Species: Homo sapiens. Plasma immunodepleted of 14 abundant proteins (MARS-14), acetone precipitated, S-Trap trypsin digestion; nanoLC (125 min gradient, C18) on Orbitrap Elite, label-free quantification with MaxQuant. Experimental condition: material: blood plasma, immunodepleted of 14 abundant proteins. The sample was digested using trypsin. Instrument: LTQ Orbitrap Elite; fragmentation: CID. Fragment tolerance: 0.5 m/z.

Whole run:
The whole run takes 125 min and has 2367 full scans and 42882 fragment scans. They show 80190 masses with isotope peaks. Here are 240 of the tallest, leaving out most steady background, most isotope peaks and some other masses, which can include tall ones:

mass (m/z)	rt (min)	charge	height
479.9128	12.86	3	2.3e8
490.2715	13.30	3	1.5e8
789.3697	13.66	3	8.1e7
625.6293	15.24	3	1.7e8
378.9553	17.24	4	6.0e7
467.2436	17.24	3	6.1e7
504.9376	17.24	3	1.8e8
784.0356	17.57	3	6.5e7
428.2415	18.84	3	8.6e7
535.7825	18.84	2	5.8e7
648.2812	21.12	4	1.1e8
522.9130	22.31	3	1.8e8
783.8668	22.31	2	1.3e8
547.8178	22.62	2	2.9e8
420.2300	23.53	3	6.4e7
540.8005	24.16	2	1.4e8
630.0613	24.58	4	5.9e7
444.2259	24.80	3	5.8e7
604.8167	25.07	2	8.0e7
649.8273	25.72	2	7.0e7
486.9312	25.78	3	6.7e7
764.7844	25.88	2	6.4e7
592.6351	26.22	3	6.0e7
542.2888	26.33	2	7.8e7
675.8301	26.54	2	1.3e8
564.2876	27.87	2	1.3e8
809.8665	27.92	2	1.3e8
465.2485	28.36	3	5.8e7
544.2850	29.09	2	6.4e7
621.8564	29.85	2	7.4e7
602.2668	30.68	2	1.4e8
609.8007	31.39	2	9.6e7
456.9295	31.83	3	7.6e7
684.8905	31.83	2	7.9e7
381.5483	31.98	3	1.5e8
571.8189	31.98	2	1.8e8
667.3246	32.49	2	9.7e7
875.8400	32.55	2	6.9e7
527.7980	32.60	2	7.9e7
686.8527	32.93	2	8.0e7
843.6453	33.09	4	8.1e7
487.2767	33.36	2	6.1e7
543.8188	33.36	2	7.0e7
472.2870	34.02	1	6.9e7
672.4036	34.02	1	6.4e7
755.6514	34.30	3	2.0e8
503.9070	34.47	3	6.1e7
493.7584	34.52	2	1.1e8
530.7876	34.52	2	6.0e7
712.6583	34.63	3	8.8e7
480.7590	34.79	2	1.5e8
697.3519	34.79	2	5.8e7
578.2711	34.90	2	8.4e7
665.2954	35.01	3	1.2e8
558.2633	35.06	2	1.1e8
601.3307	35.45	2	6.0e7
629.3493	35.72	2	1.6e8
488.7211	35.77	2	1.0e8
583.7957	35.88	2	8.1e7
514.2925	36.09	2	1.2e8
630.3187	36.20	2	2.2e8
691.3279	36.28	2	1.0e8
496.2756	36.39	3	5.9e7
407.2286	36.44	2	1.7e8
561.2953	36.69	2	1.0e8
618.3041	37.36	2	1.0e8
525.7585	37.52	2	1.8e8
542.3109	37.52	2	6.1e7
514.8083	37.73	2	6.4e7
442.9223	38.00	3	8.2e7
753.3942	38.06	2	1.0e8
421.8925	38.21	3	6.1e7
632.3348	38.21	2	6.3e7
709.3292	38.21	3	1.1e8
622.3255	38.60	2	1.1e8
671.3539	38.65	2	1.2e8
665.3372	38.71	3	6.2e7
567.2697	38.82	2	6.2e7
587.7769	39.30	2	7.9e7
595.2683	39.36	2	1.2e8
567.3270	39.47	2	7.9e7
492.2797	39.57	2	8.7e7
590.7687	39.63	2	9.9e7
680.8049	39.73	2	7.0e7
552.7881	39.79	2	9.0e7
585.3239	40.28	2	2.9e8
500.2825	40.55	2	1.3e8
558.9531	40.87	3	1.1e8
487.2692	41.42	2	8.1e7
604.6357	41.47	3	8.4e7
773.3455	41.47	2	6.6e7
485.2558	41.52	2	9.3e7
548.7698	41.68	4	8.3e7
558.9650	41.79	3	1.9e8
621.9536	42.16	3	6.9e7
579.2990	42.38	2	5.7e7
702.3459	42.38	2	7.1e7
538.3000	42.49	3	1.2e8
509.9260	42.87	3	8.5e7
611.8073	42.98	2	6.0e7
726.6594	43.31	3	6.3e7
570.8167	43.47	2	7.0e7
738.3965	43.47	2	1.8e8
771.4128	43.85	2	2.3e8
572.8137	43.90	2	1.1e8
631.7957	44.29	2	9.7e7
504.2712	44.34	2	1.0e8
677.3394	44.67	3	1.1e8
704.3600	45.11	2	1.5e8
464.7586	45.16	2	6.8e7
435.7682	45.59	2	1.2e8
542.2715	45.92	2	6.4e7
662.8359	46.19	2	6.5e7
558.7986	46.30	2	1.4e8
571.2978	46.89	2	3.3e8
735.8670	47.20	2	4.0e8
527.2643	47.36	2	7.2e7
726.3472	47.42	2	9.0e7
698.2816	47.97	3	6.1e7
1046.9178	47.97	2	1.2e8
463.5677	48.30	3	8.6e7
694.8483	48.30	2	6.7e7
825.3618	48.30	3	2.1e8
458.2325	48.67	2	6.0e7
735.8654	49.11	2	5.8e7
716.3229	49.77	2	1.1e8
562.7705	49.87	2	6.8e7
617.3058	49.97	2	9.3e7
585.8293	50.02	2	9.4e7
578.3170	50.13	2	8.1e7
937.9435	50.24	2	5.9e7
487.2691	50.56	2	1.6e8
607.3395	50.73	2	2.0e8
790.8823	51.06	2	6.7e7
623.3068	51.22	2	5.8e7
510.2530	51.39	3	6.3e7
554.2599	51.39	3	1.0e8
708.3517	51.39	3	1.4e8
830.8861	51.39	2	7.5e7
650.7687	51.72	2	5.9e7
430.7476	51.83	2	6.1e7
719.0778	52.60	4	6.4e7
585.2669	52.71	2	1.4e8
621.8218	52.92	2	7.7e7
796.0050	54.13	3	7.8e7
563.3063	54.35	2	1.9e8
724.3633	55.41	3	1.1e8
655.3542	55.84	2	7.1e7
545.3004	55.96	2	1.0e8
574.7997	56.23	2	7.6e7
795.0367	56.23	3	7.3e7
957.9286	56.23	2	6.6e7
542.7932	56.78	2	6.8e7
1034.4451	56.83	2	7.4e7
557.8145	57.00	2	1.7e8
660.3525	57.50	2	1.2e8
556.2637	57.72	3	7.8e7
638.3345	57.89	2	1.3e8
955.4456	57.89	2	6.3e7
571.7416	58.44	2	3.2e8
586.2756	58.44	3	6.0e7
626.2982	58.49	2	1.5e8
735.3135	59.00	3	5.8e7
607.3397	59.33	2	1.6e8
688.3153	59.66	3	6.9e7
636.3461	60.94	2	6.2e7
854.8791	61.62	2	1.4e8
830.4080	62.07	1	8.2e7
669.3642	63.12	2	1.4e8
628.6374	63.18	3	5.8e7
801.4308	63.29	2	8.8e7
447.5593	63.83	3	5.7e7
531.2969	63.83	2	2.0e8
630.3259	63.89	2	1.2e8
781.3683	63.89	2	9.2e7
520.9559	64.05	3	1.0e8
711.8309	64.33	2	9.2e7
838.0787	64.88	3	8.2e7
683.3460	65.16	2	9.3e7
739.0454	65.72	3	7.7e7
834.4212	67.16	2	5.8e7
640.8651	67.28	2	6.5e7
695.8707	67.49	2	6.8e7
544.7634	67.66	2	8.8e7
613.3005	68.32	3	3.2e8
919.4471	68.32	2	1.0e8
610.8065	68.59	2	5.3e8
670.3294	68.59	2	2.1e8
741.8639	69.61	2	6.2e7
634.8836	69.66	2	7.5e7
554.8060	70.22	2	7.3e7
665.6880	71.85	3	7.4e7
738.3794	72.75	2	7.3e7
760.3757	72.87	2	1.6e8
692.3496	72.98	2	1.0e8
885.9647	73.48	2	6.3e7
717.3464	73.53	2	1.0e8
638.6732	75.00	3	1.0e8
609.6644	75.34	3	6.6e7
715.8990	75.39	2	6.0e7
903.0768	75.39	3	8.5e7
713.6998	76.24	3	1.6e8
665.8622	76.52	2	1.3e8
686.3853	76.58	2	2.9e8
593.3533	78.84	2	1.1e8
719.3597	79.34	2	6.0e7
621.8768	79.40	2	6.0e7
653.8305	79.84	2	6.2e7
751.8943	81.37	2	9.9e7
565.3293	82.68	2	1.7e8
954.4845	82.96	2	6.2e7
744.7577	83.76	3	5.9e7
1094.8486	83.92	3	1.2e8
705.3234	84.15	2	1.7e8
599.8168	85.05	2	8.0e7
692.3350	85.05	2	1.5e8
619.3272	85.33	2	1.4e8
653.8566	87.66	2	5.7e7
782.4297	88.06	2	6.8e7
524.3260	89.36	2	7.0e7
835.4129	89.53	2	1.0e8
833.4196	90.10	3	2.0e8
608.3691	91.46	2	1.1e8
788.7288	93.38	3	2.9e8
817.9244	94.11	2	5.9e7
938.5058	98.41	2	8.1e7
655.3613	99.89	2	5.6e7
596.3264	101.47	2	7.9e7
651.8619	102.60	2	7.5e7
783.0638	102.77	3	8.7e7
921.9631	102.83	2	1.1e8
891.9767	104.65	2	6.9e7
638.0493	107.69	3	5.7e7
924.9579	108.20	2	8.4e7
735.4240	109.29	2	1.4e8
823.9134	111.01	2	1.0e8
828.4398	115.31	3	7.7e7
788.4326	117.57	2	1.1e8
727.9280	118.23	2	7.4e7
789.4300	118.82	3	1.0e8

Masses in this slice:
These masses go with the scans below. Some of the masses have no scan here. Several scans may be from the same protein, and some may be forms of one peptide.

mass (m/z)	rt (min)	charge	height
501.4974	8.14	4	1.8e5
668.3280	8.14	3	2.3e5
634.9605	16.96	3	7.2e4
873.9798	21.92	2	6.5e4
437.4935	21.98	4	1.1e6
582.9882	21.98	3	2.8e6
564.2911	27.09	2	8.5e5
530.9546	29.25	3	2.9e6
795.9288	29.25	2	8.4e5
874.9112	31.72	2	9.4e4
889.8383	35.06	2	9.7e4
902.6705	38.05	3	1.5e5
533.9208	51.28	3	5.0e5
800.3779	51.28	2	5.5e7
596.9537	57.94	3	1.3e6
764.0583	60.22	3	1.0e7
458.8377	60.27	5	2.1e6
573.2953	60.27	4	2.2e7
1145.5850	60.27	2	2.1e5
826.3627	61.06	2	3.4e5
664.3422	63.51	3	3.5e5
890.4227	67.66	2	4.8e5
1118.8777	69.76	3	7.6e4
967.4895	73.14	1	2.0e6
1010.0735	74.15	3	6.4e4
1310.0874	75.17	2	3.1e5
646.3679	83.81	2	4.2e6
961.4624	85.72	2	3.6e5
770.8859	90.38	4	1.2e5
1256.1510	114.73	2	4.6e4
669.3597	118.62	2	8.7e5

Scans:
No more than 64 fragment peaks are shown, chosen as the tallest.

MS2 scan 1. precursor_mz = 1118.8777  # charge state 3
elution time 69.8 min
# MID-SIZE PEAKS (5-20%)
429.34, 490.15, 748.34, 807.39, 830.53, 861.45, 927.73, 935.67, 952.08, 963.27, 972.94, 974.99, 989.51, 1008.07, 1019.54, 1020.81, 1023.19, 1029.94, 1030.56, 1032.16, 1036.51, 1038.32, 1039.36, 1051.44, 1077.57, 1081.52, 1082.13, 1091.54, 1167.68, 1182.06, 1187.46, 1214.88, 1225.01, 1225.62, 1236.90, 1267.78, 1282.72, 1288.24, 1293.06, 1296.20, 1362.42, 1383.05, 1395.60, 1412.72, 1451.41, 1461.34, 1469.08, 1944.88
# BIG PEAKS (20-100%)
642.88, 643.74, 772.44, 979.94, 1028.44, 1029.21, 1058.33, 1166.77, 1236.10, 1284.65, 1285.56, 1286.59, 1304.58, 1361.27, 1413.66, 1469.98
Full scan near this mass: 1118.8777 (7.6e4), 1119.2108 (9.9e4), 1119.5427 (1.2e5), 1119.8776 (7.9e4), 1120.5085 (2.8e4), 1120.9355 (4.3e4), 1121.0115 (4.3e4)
Match: IASFSQNC(cam)DIYPGKDFVQPPTKIC(cam)VGC(cam)PR (confidence 0.90)
Ions assigned: 642.88: y11^2 | 748.34: y6 or b7 | 861.45: y7 | 979.94: y17^2 | 989.51: y8 | 1019.54: y18-H2O^2 | 1028.44: y18^2 | 1081.52: y28^3 | 1166.77: y20^2 | 1187.46: y10 | 1214.88: y21-H2O^2 | 1284.65: y11 | 1285.56: y11 13C | 1304.58: y22^2 or b23^2 | 1361.27: y23^2 | 1395.60: y12-NH3 | 1412.72: y12 | 1469.08: y25^2

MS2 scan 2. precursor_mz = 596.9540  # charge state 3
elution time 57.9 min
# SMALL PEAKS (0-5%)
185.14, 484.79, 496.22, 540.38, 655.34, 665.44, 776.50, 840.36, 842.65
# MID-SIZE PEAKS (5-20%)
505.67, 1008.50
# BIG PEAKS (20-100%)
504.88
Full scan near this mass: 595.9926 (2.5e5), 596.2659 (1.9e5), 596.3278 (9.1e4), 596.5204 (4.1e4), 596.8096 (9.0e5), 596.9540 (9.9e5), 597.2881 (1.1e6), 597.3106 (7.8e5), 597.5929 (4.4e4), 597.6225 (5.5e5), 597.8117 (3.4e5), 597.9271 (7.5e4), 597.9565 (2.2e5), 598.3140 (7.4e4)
Match: no peptide assigned

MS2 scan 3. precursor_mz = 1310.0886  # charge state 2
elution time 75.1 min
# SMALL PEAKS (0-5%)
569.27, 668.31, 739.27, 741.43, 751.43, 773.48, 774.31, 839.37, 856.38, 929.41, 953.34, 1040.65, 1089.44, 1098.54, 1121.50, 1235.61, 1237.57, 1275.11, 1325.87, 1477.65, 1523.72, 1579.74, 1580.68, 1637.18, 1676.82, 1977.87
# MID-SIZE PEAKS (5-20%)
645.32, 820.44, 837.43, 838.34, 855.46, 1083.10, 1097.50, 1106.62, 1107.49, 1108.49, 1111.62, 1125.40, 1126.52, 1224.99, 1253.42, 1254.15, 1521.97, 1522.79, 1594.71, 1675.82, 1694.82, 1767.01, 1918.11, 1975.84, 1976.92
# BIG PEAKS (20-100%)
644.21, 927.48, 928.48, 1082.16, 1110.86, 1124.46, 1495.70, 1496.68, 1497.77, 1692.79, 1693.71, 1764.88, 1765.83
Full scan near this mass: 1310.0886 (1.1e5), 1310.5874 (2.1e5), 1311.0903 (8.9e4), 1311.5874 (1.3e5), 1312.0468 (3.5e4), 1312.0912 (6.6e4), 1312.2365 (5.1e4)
Match: none found

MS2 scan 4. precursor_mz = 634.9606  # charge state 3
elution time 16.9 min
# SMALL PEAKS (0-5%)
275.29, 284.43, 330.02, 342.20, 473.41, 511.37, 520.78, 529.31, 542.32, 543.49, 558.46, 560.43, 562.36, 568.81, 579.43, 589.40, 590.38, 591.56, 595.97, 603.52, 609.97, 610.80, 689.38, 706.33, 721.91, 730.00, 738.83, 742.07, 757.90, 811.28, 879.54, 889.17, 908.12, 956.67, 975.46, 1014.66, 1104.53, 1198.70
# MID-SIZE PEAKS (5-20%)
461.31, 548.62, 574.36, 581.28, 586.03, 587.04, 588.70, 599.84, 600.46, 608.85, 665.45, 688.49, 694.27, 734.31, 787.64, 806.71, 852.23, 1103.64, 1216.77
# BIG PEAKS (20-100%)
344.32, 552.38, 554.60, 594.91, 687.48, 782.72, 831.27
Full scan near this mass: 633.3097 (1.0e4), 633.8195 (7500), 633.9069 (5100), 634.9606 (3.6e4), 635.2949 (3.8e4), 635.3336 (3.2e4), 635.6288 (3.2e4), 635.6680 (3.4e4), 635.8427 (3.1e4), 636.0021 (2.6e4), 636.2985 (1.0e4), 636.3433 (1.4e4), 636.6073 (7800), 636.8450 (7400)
Match: (fo)-ATEDEGSEQKIPEATNR (confidence 0.85); alternatively AT(fo)EDEGSEQKIPEATNR (confidence 0.05)
Localization is not certain.
Ions assigned (top candidate): 344.32: y6^2 | 461.31: y4 | 552.38: b10^2 | 574.36: b5 | 590.38: y5 | 599.84: b11-H2O^2 | 608.85: b11^2 | 665.45: y12^2 | 687.48: y6 | 688.49: y6 13C | 730.00: y13^2 | 782.72: y7-H2O | 787.64: y14^2 | 852.23: y15^2 | 975.46: b9 | 1103.64: b10 | 1104.53: b10 13C | 1198.70: b11-H2O | 1216.77: b11

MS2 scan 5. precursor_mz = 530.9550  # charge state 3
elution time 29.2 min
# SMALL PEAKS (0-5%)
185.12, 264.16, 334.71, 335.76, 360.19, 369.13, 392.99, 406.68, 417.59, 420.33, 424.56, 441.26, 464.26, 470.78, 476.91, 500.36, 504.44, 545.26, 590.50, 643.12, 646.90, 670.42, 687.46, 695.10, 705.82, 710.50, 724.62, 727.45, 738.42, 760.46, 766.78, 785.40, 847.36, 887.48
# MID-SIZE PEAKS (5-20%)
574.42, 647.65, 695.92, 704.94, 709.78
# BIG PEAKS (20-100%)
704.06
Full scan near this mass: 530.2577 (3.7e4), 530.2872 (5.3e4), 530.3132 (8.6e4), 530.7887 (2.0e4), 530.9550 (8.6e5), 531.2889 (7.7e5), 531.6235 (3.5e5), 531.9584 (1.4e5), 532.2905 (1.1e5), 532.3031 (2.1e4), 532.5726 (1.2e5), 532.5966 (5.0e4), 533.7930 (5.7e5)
Match: AINEKLGQYASPTAK (confidence 0.99)
Ions assigned: 500.36: b9-H2O^2 | 574.42: y6 | 646.90: y12^2 | 704.06: y13^2 | 760.46: y14^2

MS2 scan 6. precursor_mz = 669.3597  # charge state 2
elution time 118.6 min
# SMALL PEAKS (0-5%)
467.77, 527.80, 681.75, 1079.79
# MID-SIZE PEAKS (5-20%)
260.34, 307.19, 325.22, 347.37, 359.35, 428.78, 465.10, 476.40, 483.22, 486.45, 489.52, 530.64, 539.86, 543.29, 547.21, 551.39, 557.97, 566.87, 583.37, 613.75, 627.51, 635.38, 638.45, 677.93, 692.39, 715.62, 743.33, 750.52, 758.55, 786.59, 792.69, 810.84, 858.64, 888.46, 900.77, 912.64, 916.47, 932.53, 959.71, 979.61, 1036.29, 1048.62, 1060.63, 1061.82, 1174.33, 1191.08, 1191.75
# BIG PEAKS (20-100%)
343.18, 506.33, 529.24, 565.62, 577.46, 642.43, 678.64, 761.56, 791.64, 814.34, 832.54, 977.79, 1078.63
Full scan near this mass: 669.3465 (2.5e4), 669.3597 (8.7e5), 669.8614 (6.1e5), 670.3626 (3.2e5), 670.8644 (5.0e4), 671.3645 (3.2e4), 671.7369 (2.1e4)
Match: (fo)-GSSTWLTAFVLK (confidence 0.75); alternatively GS(fo)STWLTAFVLK (confidence 0.10)
Localization is not certain.
Ions assigned (top candidate): 260.34: y2 or b3 | 343.18: b4-H2O | 359.35: y3 | 489.52: y8^2 or y4-NH3 | 506.33: y4 | 529.24: b5-H2O | 539.86: y9^2 | 547.21: b5 | 577.46: y5 | 583.37: y10^2 | 642.43: b6-H2O | 678.64: y6 | 743.33: b7-H2O | 761.56: b7 | 791.64: y7 | 792.69: y7 13C | 832.54: b8 | 959.71: y8-H2O | 977.79: y8 | 979.61: b9 | 1060.63: b10-H2O | 1078.63: y9 or b10 | 1191.75: b11

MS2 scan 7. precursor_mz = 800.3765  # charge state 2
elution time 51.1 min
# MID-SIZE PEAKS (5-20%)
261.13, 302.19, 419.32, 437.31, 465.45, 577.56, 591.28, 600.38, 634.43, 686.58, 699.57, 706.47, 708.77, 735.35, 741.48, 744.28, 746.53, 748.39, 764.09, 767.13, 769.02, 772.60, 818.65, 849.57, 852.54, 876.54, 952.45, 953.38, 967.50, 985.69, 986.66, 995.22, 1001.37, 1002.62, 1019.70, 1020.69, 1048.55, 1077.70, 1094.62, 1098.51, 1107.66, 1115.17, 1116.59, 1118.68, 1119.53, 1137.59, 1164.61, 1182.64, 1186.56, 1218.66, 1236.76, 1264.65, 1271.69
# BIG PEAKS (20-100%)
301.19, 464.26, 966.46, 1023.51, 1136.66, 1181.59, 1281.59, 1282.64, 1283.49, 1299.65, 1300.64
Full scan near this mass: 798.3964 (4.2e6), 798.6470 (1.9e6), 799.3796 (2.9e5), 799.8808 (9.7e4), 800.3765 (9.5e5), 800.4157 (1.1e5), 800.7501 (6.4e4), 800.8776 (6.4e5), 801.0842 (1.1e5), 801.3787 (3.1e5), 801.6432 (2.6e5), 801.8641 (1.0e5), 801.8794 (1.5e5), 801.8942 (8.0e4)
Match: IASFSQNC(cam)DIYPGK (confidence 0.99)
Ions assigned: 301.19: y3 | 419.32: b4 | 464.26: y4 | 465.45: y4 13C | 591.28: y10^2 | 634.43: b6 | 699.57: y12-H2O^2 | 748.39: b7 | 852.54: y7 | 966.46: y8 | 967.50: y8 13C | 1023.51: b9 | 1094.62: y9 | 1136.66: b10 | 1137.59: b10 13C | 1164.61: y10-NH3 | 1181.59: y10 | 1182.64: y10 13C | 1281.59: b11-H2O | 1282.64: b11-H2O 13C | 1299.65: b11 | 1300.64: b11 13C

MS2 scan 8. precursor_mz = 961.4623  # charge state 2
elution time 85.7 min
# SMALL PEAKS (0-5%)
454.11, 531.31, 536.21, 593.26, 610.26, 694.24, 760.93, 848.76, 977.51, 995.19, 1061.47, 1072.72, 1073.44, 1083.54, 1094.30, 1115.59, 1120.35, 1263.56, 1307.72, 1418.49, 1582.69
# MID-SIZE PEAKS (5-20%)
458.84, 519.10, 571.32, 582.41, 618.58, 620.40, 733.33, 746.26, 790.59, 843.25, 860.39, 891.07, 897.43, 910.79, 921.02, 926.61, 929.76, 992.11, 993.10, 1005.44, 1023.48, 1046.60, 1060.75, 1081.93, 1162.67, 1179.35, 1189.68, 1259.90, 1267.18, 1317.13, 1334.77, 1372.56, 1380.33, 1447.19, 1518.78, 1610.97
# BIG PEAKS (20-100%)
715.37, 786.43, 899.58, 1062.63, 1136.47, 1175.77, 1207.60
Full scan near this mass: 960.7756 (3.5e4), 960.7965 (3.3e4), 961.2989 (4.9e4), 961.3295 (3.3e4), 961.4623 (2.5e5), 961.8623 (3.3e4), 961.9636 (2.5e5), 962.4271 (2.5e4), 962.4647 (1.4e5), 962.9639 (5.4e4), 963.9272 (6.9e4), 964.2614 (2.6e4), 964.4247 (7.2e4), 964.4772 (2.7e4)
Match: GC(cam)GEQ(-nh3)TMIYLAPTLAASR (confidence 0.30)
Ions assigned: 715.37: y7 | 786.43: y8 | 843.25: b8-NH3 | 860.39: b8 | 899.58: y9 | 1005.44: b9-H2O | 1023.48: b9 | 1062.63: y10 | 1136.47: b10 | 1175.77: y11 | 1189.68: b11-H2O | 1207.60: b11

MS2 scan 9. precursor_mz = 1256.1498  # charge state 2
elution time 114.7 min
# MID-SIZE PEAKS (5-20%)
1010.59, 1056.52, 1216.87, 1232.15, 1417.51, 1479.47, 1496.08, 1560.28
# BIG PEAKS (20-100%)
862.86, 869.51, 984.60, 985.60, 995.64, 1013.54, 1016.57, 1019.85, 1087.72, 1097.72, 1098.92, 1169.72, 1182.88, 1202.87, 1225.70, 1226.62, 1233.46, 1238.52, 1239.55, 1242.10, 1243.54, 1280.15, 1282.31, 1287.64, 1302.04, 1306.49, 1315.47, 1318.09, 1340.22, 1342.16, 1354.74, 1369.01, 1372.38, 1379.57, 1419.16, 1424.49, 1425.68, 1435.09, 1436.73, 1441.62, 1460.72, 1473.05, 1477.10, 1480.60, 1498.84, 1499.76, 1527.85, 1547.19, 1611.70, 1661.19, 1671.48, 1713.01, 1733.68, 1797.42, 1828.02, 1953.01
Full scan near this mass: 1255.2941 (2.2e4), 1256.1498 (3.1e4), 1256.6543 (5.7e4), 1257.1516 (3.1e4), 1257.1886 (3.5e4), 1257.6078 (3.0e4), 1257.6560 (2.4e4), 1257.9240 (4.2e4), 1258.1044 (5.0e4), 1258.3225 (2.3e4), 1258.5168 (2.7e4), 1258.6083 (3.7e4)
Match: VTASDPLDTLGSEGALS(fo)PGGVASLLR (confidence 0.40)
Ions assigned: 869.51: y9 | 984.60: y10 | 985.60: y10 13C | 1013.54: b10 | 1019.85: y21^2 | 1097.72: y11 | 1098.92: y11 13C | 1225.70: y13 | 1226.62: y13 13C | 1354.74: y14 | 1441.62: y15 | 1498.84: y16 | 1499.76: y16 13C | 1527.85: b16 | 1713.01: y18 | 1828.02: y19 | 1953.01: b21

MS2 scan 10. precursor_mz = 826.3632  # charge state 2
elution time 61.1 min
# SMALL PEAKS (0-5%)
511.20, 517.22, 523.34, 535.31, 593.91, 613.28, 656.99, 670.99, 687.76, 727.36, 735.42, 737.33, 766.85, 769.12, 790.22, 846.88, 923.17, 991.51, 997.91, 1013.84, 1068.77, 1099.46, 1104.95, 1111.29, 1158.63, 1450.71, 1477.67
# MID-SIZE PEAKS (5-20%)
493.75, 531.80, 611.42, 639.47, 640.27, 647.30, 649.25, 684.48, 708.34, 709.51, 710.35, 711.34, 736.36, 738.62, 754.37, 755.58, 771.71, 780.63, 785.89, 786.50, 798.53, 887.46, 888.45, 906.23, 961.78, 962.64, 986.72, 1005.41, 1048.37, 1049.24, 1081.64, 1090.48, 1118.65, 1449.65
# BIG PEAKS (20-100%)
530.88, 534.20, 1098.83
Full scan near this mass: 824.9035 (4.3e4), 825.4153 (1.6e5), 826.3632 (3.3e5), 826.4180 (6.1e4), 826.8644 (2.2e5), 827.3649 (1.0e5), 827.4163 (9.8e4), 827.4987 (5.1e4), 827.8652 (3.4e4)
Match: (fo)-C(cam)C(cam)QDGVTRLPMMR (confidence 0.40)
Ions assigned: 517.22: y4-NH3 | 530.88: y9^2 | 534.20: y4 | 535.31: y4 13C | 647.30: y5 | 649.25: b5 | 786.50: y6-NH3 | 887.46: y7-NH3 | 888.45: y7-NH3 13C | 1005.41: b8 | 1090.48: a9 | 1118.65: b9 | 1158.63: y10-NH3 | 1477.67: b12

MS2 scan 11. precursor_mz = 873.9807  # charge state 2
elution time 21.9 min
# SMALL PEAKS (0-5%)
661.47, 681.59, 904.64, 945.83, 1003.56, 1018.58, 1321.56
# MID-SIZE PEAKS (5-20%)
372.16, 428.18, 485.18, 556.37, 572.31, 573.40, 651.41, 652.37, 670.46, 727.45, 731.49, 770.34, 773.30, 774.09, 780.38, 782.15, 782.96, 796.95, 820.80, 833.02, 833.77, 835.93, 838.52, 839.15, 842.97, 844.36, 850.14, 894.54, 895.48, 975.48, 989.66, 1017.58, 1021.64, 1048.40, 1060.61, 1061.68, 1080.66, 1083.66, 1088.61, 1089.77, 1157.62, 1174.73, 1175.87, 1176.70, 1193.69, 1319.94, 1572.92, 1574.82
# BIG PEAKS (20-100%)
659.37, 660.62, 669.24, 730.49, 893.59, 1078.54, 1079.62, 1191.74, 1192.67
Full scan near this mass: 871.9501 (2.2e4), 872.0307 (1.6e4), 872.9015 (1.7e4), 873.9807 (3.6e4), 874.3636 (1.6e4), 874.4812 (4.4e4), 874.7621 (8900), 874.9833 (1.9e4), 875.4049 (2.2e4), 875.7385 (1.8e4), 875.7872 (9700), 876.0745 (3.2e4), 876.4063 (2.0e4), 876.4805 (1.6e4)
Relative to scan 5, this peptide measures about 156.10 Da heavier. Shifted by that mass, divided by the ion's charge: that scan's y6 to 730.49 (y7 here), y13^2 to 782.15 (y14^2 here), y14^2 to 838.52 (y15^2 here).
Match: AINEKLGQYASPTAKR (confidence 0.99)
Ions assigned: 428.18: b4 | 556.37: b5 | 572.31: y5 | 651.41: b6-H2O | 659.37: y6 | 669.24: b6 | 730.49: y7 | 731.49: y7 13C | 782.15: y14^2 | 838.52: y15^2 | 893.59: y8 | 894.54: y8 13C | 989.66: a9 | 1003.56: y9-H2O | 1017.58: b9 | 1018.58: b9 13C | 1021.64: y9 | 1061.68: y10-NH3 | 1078.54: y10 | 1079.62: y10 13C | 1088.61: b10 | 1157.62: b11-H2O | 1174.73: y11-NH3 | 1175.87: b11 | 1176.70: b11 13C | 1191.74: y11 | 1192.67: y11 13C | 1319.94: y12 | 1572.92: b15

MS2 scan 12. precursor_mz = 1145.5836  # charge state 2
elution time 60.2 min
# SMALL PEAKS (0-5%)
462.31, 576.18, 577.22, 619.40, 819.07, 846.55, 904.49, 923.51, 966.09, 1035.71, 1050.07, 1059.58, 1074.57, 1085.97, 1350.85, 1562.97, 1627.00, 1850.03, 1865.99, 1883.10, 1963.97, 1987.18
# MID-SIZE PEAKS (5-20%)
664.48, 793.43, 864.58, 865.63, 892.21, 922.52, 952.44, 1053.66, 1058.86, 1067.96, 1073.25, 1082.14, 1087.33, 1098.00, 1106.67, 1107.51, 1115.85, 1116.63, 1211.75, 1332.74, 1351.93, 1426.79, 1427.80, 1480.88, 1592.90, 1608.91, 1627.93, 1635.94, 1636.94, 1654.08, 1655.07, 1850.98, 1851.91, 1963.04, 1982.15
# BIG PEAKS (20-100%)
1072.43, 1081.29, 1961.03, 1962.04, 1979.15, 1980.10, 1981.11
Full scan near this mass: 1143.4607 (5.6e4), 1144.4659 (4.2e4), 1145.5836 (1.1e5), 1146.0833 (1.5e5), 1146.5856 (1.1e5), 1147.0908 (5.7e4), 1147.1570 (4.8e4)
Match: EGAIHREELVYELNPLDHR (confidence 0.99)
Ions assigned: 664.48: b6 | 793.43: b7 | 846.55: y7-H2O | 864.58: y7 | 865.63: y7 13C | 892.21: y14^2 | 904.49: b8-H2O | 922.52: b8 | 923.51: b8 13C | 1035.71: b9 | 1072.43: y18-H2O^2 | 1081.29: y18^2 | 1106.67: a10 | 1350.85: y11-H2O | 1351.93: y11-NH3 | 1426.79: b12 | 1480.88: y12-NH3 | 1608.91: y13-H2O | 1627.00: y13 | 1635.94: b14-H2O | 1636.94: b14-NH3 | 1654.08: b14 | 1655.07: b14 13C | 1961.03: b17-H2O | 1962.04: b17-H2O 13C | 1979.15: b17 | 1980.10: b17 13C

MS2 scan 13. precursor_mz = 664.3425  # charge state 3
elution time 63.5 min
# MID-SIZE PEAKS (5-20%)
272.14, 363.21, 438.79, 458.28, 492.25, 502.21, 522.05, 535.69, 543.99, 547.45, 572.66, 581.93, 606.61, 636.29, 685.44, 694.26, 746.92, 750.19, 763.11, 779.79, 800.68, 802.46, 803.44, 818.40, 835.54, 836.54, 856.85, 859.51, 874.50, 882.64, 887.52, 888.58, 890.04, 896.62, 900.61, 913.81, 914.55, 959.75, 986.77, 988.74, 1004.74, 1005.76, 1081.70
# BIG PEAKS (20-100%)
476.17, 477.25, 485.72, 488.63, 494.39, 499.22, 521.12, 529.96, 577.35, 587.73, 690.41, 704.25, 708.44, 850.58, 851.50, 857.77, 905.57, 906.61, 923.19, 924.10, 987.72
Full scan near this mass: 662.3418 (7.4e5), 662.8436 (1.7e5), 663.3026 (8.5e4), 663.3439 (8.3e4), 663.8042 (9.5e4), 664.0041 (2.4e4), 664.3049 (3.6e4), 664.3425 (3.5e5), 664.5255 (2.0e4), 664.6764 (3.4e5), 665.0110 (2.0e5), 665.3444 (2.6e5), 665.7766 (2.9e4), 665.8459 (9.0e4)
Match: KAIGEMDNQVSQLTSELK (confidence 0.99)
Ions assigned: 458.28: y4-H2O | 476.17: y4 | 494.39: b9^2 | 499.22: b5 | 543.99: b10^2 | 577.35: y5 | 587.73: b11^2 | 690.41: y6 | 746.92: y13^2 | 818.40: y7 | 859.51: b8 | 887.52: y8-H2O or y16-H2O^2 | 896.62: y16^2 | 905.57: y8 | 923.19: b17^2 | 1004.74: y9

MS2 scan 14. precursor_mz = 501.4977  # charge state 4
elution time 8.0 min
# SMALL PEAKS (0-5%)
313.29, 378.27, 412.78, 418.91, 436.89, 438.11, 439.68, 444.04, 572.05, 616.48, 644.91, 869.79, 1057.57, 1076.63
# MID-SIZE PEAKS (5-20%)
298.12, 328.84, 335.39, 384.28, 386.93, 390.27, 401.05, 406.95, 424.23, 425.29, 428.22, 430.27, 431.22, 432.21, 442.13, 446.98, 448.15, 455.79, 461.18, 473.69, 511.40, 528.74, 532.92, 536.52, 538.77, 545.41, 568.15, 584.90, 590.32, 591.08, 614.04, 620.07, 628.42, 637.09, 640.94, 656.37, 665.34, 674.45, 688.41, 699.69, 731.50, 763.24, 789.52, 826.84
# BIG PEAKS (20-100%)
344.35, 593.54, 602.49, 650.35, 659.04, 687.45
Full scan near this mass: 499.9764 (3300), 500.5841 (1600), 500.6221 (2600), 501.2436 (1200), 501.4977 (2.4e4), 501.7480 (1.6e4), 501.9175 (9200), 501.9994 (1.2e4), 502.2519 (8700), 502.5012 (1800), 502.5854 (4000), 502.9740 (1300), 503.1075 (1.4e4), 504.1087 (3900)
Relative to scan 4, this peptide measures about 100.10 Da heavier. Shared peaks include that scan's y4, y5, y6, y6^2 and y12^2. Shifted by that mass, divided by the ion's charge: scan 4's b5 to 674.45 (b6 here), b10^2 to 602.49 (b11^2 here), b11^2 to 659.04 (b12^2 here).
Match: KATEDEGSEQKIPEATNR (confidence 0.99)
Ions assigned: 344.35: y6^2 | 390.27: y3 | 430.27: b4 | 461.18: y4 | 528.74: y9^2 | 545.41: b5 | 590.32: y5 | 593.54: y10^2 or b11-H2O^2 | 602.49: b11^2 | 637.09: y11^2 | 656.37: b6-H2O or y12-H2O^2 | 659.04: b12^2 | 665.34: y12^2 | 674.45: b6 | 687.45: y6 | 688.41: y6 13C | 731.50: b7

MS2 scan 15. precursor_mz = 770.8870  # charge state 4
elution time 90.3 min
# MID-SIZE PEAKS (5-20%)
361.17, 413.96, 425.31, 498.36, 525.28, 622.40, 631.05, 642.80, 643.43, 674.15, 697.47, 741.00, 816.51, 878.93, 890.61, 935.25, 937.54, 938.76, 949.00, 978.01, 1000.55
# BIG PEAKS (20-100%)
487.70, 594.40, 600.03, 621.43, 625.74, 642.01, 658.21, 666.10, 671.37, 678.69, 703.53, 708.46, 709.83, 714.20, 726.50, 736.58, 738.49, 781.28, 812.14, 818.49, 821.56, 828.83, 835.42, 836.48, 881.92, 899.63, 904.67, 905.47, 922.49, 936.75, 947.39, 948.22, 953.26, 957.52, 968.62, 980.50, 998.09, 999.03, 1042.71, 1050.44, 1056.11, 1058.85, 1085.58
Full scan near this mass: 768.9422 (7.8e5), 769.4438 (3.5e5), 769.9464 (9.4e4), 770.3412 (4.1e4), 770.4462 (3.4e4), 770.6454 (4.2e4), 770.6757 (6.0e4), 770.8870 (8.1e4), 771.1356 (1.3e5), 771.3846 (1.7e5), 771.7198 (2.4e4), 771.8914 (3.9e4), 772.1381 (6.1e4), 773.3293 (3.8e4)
Match: LQETSN(-nh3)WLLSQQQADGSFQDLSPVIHR (confidence 0.15); alternatively LQETSNWLLSQ(-nh3)QQADGSFQDLSPVIHR (confidence 0.10); alternatively LQ(-nh3)ETSNWLLSQQQADGSFQDLSPVIHR (confidence 0.05); alternatively LQETSNWLLSQQ(-nh3)QADGSFQDLSPVIHR (confidence 0.05)
Localization is not certain.
Ions assigned (top candidate): 425.31: y3 | 600.03: y16^3 | 621.43: y5 | 622.40: y5 13C | 678.69: y12^2 | 708.46: y6 | 821.56: y7 | 835.42: y15^2 | 899.63: y16^2 | 936.75: y8 | 947.39: y25^3

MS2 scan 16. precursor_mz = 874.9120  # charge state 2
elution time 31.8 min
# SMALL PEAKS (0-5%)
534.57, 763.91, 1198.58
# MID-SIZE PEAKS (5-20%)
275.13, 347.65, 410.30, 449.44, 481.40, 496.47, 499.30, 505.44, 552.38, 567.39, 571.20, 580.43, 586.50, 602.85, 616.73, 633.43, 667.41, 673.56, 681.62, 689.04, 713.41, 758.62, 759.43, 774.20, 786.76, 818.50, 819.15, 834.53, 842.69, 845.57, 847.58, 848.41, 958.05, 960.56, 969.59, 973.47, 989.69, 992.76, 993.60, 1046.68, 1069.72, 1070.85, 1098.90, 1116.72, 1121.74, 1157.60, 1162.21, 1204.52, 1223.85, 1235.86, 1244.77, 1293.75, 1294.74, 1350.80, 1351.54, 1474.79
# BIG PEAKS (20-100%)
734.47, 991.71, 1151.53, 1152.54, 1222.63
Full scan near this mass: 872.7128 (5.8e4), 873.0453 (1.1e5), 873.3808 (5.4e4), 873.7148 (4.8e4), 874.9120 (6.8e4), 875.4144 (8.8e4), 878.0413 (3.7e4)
Match: (fo)-LGSLGAAC(cam)EQTQTEGAK (confidence 0.40); alternatively LGS(fo)LGAAC(cam)EQTQTEGAK (confidence 0.35)
Localization is not certain.
Ions assigned (top candidate): 275.13: y3 | 496.47: y9^2 | 499.30: a6 | 505.44: y5 | 580.43: b7-H2O | 633.43: y6 | 734.47: y7 | 758.62: b8 | 759.43: b8 13C | 845.57: y8-NH3 | 973.47: y9-H2O | 991.71: y9 | 992.76: y9 13C | 1116.72: b11 | 1151.53: y10 | 1152.54: y10 13C | 1204.52: y11-H2O | 1222.63: y11 | 1244.77: b12 | 1293.75: y12 | 1294.74: y12 13C | 1350.80: y13 | 1474.79: b14

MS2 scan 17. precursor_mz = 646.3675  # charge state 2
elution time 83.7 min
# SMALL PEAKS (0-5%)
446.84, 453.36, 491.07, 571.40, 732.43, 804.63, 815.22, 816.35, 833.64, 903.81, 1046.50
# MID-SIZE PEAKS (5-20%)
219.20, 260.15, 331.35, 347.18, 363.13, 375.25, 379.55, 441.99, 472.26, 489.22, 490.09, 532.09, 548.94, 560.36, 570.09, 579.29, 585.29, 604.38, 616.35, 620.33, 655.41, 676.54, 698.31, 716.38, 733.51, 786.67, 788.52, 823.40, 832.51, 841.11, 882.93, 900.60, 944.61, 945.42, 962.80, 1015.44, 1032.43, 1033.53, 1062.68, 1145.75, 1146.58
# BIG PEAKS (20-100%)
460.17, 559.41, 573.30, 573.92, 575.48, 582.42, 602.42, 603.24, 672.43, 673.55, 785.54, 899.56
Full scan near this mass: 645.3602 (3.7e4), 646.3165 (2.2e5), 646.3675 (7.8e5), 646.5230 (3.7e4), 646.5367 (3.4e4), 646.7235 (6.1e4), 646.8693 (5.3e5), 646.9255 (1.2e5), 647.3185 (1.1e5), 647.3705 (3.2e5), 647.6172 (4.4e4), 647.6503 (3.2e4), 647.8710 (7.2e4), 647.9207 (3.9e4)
Match: FKVGT(fo)DGVITVK (confidence 0.35); alternatively (fo)-FKVGTDGVITVK (confidence 0.10)
Localization is not certain.
Ions assigned (top candidate): 347.18: y3 or a3 | 375.25: b3 | 460.17: y4 | 559.41: y5 | 560.36: y5 13C | 573.30: y11^2 or b11^2 | 616.35: y6 | 676.54: b6 | 716.38: b7-NH3 | 733.51: b7 | 832.51: b8 | 833.64: b8 13C | 1046.50: b10 | 1145.75: b11 | 1146.58: b11 13C

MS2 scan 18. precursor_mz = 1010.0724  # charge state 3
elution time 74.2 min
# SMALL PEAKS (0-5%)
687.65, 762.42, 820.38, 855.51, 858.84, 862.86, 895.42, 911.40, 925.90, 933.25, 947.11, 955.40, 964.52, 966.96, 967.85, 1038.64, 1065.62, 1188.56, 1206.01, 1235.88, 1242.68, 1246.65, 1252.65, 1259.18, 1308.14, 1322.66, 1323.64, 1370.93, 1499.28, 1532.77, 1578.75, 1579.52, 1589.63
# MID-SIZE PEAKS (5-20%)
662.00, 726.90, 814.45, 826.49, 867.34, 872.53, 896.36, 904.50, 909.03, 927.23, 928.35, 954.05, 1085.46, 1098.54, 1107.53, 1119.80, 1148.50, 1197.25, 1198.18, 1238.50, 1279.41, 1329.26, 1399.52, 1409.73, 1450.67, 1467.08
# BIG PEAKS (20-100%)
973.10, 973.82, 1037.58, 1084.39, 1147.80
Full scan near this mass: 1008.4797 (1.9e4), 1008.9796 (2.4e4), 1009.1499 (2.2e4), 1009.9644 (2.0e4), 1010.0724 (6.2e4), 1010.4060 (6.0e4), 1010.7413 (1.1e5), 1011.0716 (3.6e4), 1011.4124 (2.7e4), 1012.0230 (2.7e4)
Match: C(cam)EC(cam)WVGYEPGGPGEGAC(cam)QDVDEC(cam)ALGR (confidence 0.90)
Ions assigned: 820.38: y7 | 867.34: y16^2 | 927.23: a7 | 955.40: b7 | 973.10: y19^2 | 1037.58: y20^2 | 1084.39: b8 | 1085.46: b8 13C | 1147.80: y22^2 | 1197.25: y23^2 | 1238.50: b10 | 1322.66: y11 | 1323.64: y11 13C | 1399.52: b25^2 | 1450.67: y13 | 1578.75: b14 | 1579.52: y14

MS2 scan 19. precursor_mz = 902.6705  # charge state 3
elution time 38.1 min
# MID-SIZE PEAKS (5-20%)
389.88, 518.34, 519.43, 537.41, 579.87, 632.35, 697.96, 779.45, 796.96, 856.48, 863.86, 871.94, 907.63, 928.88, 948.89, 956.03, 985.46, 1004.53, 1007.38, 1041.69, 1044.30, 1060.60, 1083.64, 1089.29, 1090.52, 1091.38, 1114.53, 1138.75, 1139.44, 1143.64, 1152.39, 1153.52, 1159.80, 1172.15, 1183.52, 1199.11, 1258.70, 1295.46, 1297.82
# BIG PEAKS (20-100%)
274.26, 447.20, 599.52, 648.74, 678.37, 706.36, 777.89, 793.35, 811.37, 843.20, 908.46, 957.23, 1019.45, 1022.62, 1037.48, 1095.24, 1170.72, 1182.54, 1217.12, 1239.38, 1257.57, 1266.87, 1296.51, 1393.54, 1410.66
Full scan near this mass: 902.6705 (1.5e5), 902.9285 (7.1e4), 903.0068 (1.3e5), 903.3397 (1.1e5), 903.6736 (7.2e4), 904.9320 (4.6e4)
Match: HLVC(cam)N(-nh3)GDQDC(cam)LDGSDEDDC(cam)EDVR (confidence 0.55); alternatively HLVC(cam)NGDQ(-nh3)DC(cam)LDGSDEDDC(cam)EDVR (confidence 0.20)
Localization is not certain.
Ions assigned (top candidate): 274.26: y2 | 518.34: y4 | 519.43: y8^2 | 648.74: y11^2 or b11^2 | 678.37: y5 | 777.89: b14^2 | 779.45: b7 | 793.35: y6 | 843.20: y14^2 | 908.46: y7 | 1004.53: b9-H2O | 1019.45: y8-H2O | 1037.48: y8 | 1095.24: b19^2 | 1152.39: y9 | 1153.52: y9 13C | 1159.80: b20^2 | 1182.54: b10 | 1183.52: b10 13C | 1217.12: b21^2 | 1239.38: y10 | 1257.57: b22-H2O^2 | 1266.87: b22^2 | 1295.46: b11 | 1296.51: y11 | 1410.66: b12

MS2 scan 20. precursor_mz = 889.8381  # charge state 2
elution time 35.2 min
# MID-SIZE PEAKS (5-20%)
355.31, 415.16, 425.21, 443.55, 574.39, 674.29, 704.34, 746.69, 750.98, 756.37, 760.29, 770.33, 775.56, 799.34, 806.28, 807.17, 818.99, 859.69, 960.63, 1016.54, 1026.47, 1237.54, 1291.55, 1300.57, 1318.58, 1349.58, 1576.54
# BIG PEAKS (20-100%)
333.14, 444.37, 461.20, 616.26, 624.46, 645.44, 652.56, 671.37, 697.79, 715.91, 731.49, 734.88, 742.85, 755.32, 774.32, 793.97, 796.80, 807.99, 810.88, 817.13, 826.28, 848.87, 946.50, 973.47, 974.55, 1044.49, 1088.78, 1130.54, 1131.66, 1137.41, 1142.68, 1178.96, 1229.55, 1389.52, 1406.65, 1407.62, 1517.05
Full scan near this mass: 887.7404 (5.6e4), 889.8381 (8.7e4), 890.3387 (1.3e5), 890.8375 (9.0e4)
Match: ADGES(fo)C(cam)SASMMYQEGK (confidence 0.85)
Ions assigned: 333.14: y3 | 355.31: b4-H2O | 461.20: y4 | 624.46: y5 | 755.32: y6 | 756.37: y6 13C | 796.80: y14^2 | 806.28: b8 | 973.47: y8 | 1026.47: y9-H2O | 1044.49: y9 | 1137.41: b11-H2O | 1291.55: y11 | 1300.57: b12-H2O | 1318.58: b12 | 1389.52: y12-NH3 | 1406.65: y12 | 1407.62: y12 13C

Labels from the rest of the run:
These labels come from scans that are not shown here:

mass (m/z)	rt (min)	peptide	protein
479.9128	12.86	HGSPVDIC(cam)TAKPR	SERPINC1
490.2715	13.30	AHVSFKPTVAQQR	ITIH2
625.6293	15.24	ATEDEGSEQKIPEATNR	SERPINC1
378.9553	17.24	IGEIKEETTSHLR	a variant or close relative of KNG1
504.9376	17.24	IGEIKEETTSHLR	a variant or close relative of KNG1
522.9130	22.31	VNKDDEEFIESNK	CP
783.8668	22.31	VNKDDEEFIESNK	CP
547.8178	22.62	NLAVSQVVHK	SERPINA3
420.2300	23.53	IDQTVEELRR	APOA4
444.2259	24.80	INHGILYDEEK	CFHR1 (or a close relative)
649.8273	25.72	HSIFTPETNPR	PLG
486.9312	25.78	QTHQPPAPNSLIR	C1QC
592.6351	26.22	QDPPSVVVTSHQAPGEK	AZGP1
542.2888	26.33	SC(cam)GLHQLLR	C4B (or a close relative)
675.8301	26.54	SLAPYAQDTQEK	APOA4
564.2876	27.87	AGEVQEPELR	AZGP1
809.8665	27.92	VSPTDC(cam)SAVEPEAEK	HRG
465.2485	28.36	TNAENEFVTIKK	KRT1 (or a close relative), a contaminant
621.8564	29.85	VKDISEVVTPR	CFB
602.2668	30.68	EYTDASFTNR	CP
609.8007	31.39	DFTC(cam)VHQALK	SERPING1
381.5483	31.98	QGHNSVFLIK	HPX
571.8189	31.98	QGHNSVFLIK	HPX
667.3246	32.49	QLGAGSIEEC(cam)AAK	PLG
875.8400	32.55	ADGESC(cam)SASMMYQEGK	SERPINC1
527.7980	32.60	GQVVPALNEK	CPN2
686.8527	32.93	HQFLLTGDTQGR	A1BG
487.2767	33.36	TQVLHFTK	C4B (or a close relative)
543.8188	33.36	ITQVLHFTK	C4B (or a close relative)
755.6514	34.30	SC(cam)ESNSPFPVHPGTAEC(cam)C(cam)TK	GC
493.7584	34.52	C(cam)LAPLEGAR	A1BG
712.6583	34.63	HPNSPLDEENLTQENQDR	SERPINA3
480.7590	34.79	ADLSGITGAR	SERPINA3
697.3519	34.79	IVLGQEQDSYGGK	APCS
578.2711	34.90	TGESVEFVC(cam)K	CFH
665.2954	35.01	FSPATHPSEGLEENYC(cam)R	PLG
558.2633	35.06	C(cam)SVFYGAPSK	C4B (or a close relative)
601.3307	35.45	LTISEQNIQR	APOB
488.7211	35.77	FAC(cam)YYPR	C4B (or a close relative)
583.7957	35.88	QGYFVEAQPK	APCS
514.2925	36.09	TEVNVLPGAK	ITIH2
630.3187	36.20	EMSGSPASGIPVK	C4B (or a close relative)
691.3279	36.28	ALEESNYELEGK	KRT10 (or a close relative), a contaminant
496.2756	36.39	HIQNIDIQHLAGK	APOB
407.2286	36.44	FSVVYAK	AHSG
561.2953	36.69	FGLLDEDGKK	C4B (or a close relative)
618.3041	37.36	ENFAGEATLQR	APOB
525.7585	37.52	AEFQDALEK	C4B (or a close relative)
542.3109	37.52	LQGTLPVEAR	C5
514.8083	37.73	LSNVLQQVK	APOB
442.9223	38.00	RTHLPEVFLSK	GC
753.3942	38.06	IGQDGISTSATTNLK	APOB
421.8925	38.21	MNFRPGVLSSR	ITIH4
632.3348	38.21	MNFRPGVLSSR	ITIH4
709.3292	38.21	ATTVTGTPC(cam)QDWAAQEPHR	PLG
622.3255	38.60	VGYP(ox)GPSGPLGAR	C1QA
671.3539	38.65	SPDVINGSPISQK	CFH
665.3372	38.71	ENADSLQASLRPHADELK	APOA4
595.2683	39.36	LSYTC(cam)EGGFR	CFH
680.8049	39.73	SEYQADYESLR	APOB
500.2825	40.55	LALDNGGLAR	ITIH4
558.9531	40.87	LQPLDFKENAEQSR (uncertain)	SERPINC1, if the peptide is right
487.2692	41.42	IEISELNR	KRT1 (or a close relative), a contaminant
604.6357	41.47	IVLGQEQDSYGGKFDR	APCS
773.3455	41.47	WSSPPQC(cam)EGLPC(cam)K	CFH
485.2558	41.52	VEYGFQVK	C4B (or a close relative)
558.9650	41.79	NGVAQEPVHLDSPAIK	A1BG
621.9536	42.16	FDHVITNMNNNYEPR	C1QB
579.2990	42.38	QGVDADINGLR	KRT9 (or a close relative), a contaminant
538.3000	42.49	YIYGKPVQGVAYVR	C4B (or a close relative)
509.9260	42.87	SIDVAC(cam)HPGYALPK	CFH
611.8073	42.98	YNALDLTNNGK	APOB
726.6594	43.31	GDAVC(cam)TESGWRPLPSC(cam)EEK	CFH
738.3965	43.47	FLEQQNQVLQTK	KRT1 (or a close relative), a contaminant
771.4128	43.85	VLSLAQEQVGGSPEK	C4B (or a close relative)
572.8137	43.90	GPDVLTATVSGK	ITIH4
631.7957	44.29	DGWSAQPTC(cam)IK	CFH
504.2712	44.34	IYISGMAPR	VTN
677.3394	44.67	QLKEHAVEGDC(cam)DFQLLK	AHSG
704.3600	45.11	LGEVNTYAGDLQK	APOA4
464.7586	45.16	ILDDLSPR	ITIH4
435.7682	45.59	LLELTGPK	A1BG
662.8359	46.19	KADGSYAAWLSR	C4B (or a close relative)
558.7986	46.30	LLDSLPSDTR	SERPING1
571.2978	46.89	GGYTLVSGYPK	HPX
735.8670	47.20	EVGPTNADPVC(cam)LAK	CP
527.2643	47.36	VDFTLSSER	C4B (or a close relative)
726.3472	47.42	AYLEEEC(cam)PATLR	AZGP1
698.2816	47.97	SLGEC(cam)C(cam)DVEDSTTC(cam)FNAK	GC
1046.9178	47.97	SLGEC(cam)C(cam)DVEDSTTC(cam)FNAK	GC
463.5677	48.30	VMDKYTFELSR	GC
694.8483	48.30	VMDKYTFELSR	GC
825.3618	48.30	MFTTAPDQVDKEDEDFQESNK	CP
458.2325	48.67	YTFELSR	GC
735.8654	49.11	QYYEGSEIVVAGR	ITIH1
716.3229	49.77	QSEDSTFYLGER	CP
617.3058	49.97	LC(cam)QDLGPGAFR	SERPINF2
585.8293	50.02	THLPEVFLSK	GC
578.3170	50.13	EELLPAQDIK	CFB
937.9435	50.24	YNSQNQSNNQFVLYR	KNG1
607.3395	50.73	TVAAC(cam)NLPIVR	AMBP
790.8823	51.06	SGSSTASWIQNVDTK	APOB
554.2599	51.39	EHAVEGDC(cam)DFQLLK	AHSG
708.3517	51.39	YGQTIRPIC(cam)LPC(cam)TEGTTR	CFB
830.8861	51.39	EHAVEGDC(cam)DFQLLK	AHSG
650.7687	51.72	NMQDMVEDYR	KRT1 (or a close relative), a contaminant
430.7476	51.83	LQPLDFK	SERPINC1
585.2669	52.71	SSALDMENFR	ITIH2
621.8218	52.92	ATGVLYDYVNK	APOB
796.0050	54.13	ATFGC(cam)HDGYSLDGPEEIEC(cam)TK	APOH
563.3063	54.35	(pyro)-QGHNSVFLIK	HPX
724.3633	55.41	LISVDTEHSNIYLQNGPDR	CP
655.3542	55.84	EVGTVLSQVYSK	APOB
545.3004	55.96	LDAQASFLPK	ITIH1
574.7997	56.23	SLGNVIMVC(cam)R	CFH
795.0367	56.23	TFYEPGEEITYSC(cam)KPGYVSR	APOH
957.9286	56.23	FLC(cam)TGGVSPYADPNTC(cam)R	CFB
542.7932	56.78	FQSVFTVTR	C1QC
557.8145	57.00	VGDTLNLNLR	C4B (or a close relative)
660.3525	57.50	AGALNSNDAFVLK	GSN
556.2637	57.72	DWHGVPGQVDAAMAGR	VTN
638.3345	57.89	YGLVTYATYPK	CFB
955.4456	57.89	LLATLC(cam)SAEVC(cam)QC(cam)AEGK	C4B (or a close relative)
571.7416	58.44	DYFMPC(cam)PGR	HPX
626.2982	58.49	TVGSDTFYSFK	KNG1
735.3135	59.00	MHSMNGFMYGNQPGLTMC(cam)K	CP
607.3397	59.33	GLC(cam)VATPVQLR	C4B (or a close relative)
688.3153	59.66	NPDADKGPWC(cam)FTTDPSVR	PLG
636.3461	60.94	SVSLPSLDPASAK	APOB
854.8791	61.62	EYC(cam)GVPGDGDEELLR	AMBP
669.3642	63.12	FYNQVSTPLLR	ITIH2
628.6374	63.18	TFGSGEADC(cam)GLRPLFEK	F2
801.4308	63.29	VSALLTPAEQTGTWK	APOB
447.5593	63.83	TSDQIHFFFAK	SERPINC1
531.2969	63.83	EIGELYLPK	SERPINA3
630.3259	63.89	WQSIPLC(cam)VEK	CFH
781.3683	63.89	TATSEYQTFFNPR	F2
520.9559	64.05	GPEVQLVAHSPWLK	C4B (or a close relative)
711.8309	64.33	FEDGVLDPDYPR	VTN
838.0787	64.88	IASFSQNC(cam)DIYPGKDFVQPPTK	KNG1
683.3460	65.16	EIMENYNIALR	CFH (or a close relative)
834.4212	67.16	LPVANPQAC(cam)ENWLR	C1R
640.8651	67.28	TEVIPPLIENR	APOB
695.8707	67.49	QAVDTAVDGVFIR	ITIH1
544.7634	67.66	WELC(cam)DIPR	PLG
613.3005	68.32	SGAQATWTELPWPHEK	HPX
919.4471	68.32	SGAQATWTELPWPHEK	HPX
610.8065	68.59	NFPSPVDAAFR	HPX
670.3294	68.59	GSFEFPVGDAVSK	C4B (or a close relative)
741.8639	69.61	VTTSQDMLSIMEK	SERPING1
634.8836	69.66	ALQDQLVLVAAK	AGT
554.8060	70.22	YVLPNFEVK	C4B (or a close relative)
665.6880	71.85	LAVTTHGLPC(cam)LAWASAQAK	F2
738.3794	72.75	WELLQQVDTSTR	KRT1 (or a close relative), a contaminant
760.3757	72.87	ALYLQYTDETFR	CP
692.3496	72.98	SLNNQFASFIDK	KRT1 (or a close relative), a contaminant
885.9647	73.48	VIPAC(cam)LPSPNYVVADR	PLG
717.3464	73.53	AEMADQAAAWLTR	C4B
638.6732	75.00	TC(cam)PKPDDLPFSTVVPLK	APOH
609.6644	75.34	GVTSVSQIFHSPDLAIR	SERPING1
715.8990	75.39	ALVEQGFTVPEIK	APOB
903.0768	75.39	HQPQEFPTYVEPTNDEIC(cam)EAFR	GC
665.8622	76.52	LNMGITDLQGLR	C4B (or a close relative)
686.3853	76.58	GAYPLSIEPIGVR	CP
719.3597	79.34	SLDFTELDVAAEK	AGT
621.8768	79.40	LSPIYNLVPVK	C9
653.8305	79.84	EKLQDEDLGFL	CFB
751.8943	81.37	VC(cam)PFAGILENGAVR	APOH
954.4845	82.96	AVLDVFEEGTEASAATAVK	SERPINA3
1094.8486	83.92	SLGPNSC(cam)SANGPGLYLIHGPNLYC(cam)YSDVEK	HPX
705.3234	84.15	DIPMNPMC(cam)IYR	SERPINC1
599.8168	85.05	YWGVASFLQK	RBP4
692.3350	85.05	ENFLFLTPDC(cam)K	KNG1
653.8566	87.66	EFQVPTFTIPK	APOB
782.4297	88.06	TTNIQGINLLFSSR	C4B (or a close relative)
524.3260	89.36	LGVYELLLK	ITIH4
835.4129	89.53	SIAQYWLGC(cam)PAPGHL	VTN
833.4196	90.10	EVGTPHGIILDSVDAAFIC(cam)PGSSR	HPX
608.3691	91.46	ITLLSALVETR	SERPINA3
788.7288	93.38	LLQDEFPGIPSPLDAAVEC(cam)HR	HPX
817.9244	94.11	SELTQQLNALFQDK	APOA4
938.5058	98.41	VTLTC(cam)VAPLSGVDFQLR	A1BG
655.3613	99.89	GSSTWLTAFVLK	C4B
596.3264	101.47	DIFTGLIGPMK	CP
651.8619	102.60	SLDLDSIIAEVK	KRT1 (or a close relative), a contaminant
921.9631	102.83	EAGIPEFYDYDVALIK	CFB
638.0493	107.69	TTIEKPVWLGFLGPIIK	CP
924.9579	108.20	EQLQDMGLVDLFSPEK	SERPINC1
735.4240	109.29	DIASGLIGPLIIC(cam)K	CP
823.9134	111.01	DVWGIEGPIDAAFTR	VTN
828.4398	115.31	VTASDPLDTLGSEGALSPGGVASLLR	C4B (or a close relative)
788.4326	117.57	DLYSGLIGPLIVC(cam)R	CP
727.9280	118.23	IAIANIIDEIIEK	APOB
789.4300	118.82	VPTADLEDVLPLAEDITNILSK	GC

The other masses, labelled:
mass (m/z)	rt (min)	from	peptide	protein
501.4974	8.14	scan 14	KATEDEGSEQKIPEATNR	SERPINC1
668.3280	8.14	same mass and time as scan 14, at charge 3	KATEDEGSEQKIPEATNR	SERPINC1
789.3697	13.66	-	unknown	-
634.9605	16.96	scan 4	(fo)-ATEDEGSEQKIPEATNR (site uncertain)	SERPINC1
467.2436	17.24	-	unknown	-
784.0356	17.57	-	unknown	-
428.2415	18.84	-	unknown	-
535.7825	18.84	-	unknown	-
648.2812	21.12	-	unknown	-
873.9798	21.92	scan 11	AINEKLGQYASPTAKR	C4B (or a close relative)
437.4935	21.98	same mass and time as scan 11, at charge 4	AINEKLGQYASPTAKR	C4B (or a close relative)
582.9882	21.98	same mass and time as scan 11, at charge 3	AINEKLGQYASPTAKR	C4B (or a close relative)
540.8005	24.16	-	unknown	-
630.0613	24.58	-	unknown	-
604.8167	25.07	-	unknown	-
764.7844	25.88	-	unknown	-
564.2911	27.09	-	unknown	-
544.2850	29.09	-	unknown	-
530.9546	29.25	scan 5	AINEKLGQYASPTAK	C4B (or a close relative)
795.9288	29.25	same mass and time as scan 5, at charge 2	AINEKLGQYASPTAK	C4B (or a close relative)
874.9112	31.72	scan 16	(fo)-LGSLGAAC(cam)EQTQTEGAK (only a guess)	C8A, if the peptide is right
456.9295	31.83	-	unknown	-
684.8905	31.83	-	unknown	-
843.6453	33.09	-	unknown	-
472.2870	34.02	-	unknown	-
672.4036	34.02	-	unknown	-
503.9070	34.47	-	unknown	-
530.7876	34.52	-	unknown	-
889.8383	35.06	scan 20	ADGES(fo)C(cam)SASMMYQEGK	SERPINC1
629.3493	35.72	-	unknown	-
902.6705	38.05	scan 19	HLVC(cam)N(-nh3)GDQDC(cam)LDGSDEDDC(cam)EDVR (uncertain)	C8A, if the peptide is right
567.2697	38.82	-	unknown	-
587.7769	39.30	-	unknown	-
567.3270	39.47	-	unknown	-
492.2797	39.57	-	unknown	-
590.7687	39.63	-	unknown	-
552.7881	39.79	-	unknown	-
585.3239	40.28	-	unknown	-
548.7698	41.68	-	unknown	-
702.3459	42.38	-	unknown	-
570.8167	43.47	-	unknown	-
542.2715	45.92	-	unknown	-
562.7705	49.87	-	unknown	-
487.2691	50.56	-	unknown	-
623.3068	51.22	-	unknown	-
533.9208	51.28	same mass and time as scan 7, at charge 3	IASFSQNC(cam)DIYPGK	KNG1
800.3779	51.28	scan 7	IASFSQNC(cam)DIYPGK	KNG1
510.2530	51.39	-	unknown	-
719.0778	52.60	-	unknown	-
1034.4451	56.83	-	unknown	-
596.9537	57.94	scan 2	unknown	-
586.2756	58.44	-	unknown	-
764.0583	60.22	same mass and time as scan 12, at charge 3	EGAIHREELVYELNPLDHR	C4B (or a close relative)
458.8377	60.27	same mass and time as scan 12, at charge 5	EGAIHREELVYELNPLDHR	C4B (or a close relative)
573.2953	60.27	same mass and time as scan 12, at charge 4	EGAIHREELVYELNPLDHR	C4B (or a close relative)
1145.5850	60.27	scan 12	EGAIHREELVYELNPLDHR	C4B (or a close relative)
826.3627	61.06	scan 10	(fo)-C(cam)C(cam)QDGVTRLPMMR (only a guess)	C4B (or a close relative), if the peptide is right
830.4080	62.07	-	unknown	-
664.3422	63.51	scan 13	KAIGEMDNQVSQLTSELK	COLEC11
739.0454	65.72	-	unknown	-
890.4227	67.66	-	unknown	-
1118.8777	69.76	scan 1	IASFSQNC(cam)DIYPGKDFVQPPTKIC(cam)VGC(cam)PR	KNG1
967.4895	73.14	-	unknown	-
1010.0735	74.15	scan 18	C(cam)EC(cam)WVGYEPGGPGEGAC(cam)QDVDEC(cam)ALGR	CD93
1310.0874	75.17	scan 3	unknown	-
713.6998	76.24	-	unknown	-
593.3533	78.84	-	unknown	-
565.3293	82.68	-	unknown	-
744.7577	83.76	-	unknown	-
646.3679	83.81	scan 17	FKVGT(fo)DGVITVK (only a guess)	CDH1, if the peptide is right
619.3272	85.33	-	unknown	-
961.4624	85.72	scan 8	GC(cam)GEQ(-nh3)TMIYLAPTLAASR (only a guess)	C4B (or a close relative), if the peptide is right
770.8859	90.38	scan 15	LQETSN(-nh3)WLLSQQQADGSFQDLSPVIHR (only a guess)	C4B, if the peptide is right
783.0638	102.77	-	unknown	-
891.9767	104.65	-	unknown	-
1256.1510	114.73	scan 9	VTASDPLDTLGSEGALS(fo)PGGVASLLR (only a guess)	C4B (or a close relative), if the peptide is right
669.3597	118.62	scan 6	(fo)-GSSTWLTAFVLK (site uncertain)	C4B

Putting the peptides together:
- Scans 1 and 7: 2 peptides of Kininogen-1 (KNG1, P01042). These scans cover residues 241-269 of its 644 residues.
- Scans 4, 14 and 20: 3 peptides of Antithrombin-III (SERPINC1, P01008). These scans cover residues 61-78 and 274-289 of its 464 residues.
- Scans 5, 6, 11 and 12: 4 peptides of Complement C4-B (C4B, P0C0L5). These scans cover residues 686-701, 936-954 and 1073-1084 of its 1744 residues. 3 of the peptides could also come from a close relative. Scans 8, 9, 10 and 15 may belong here too.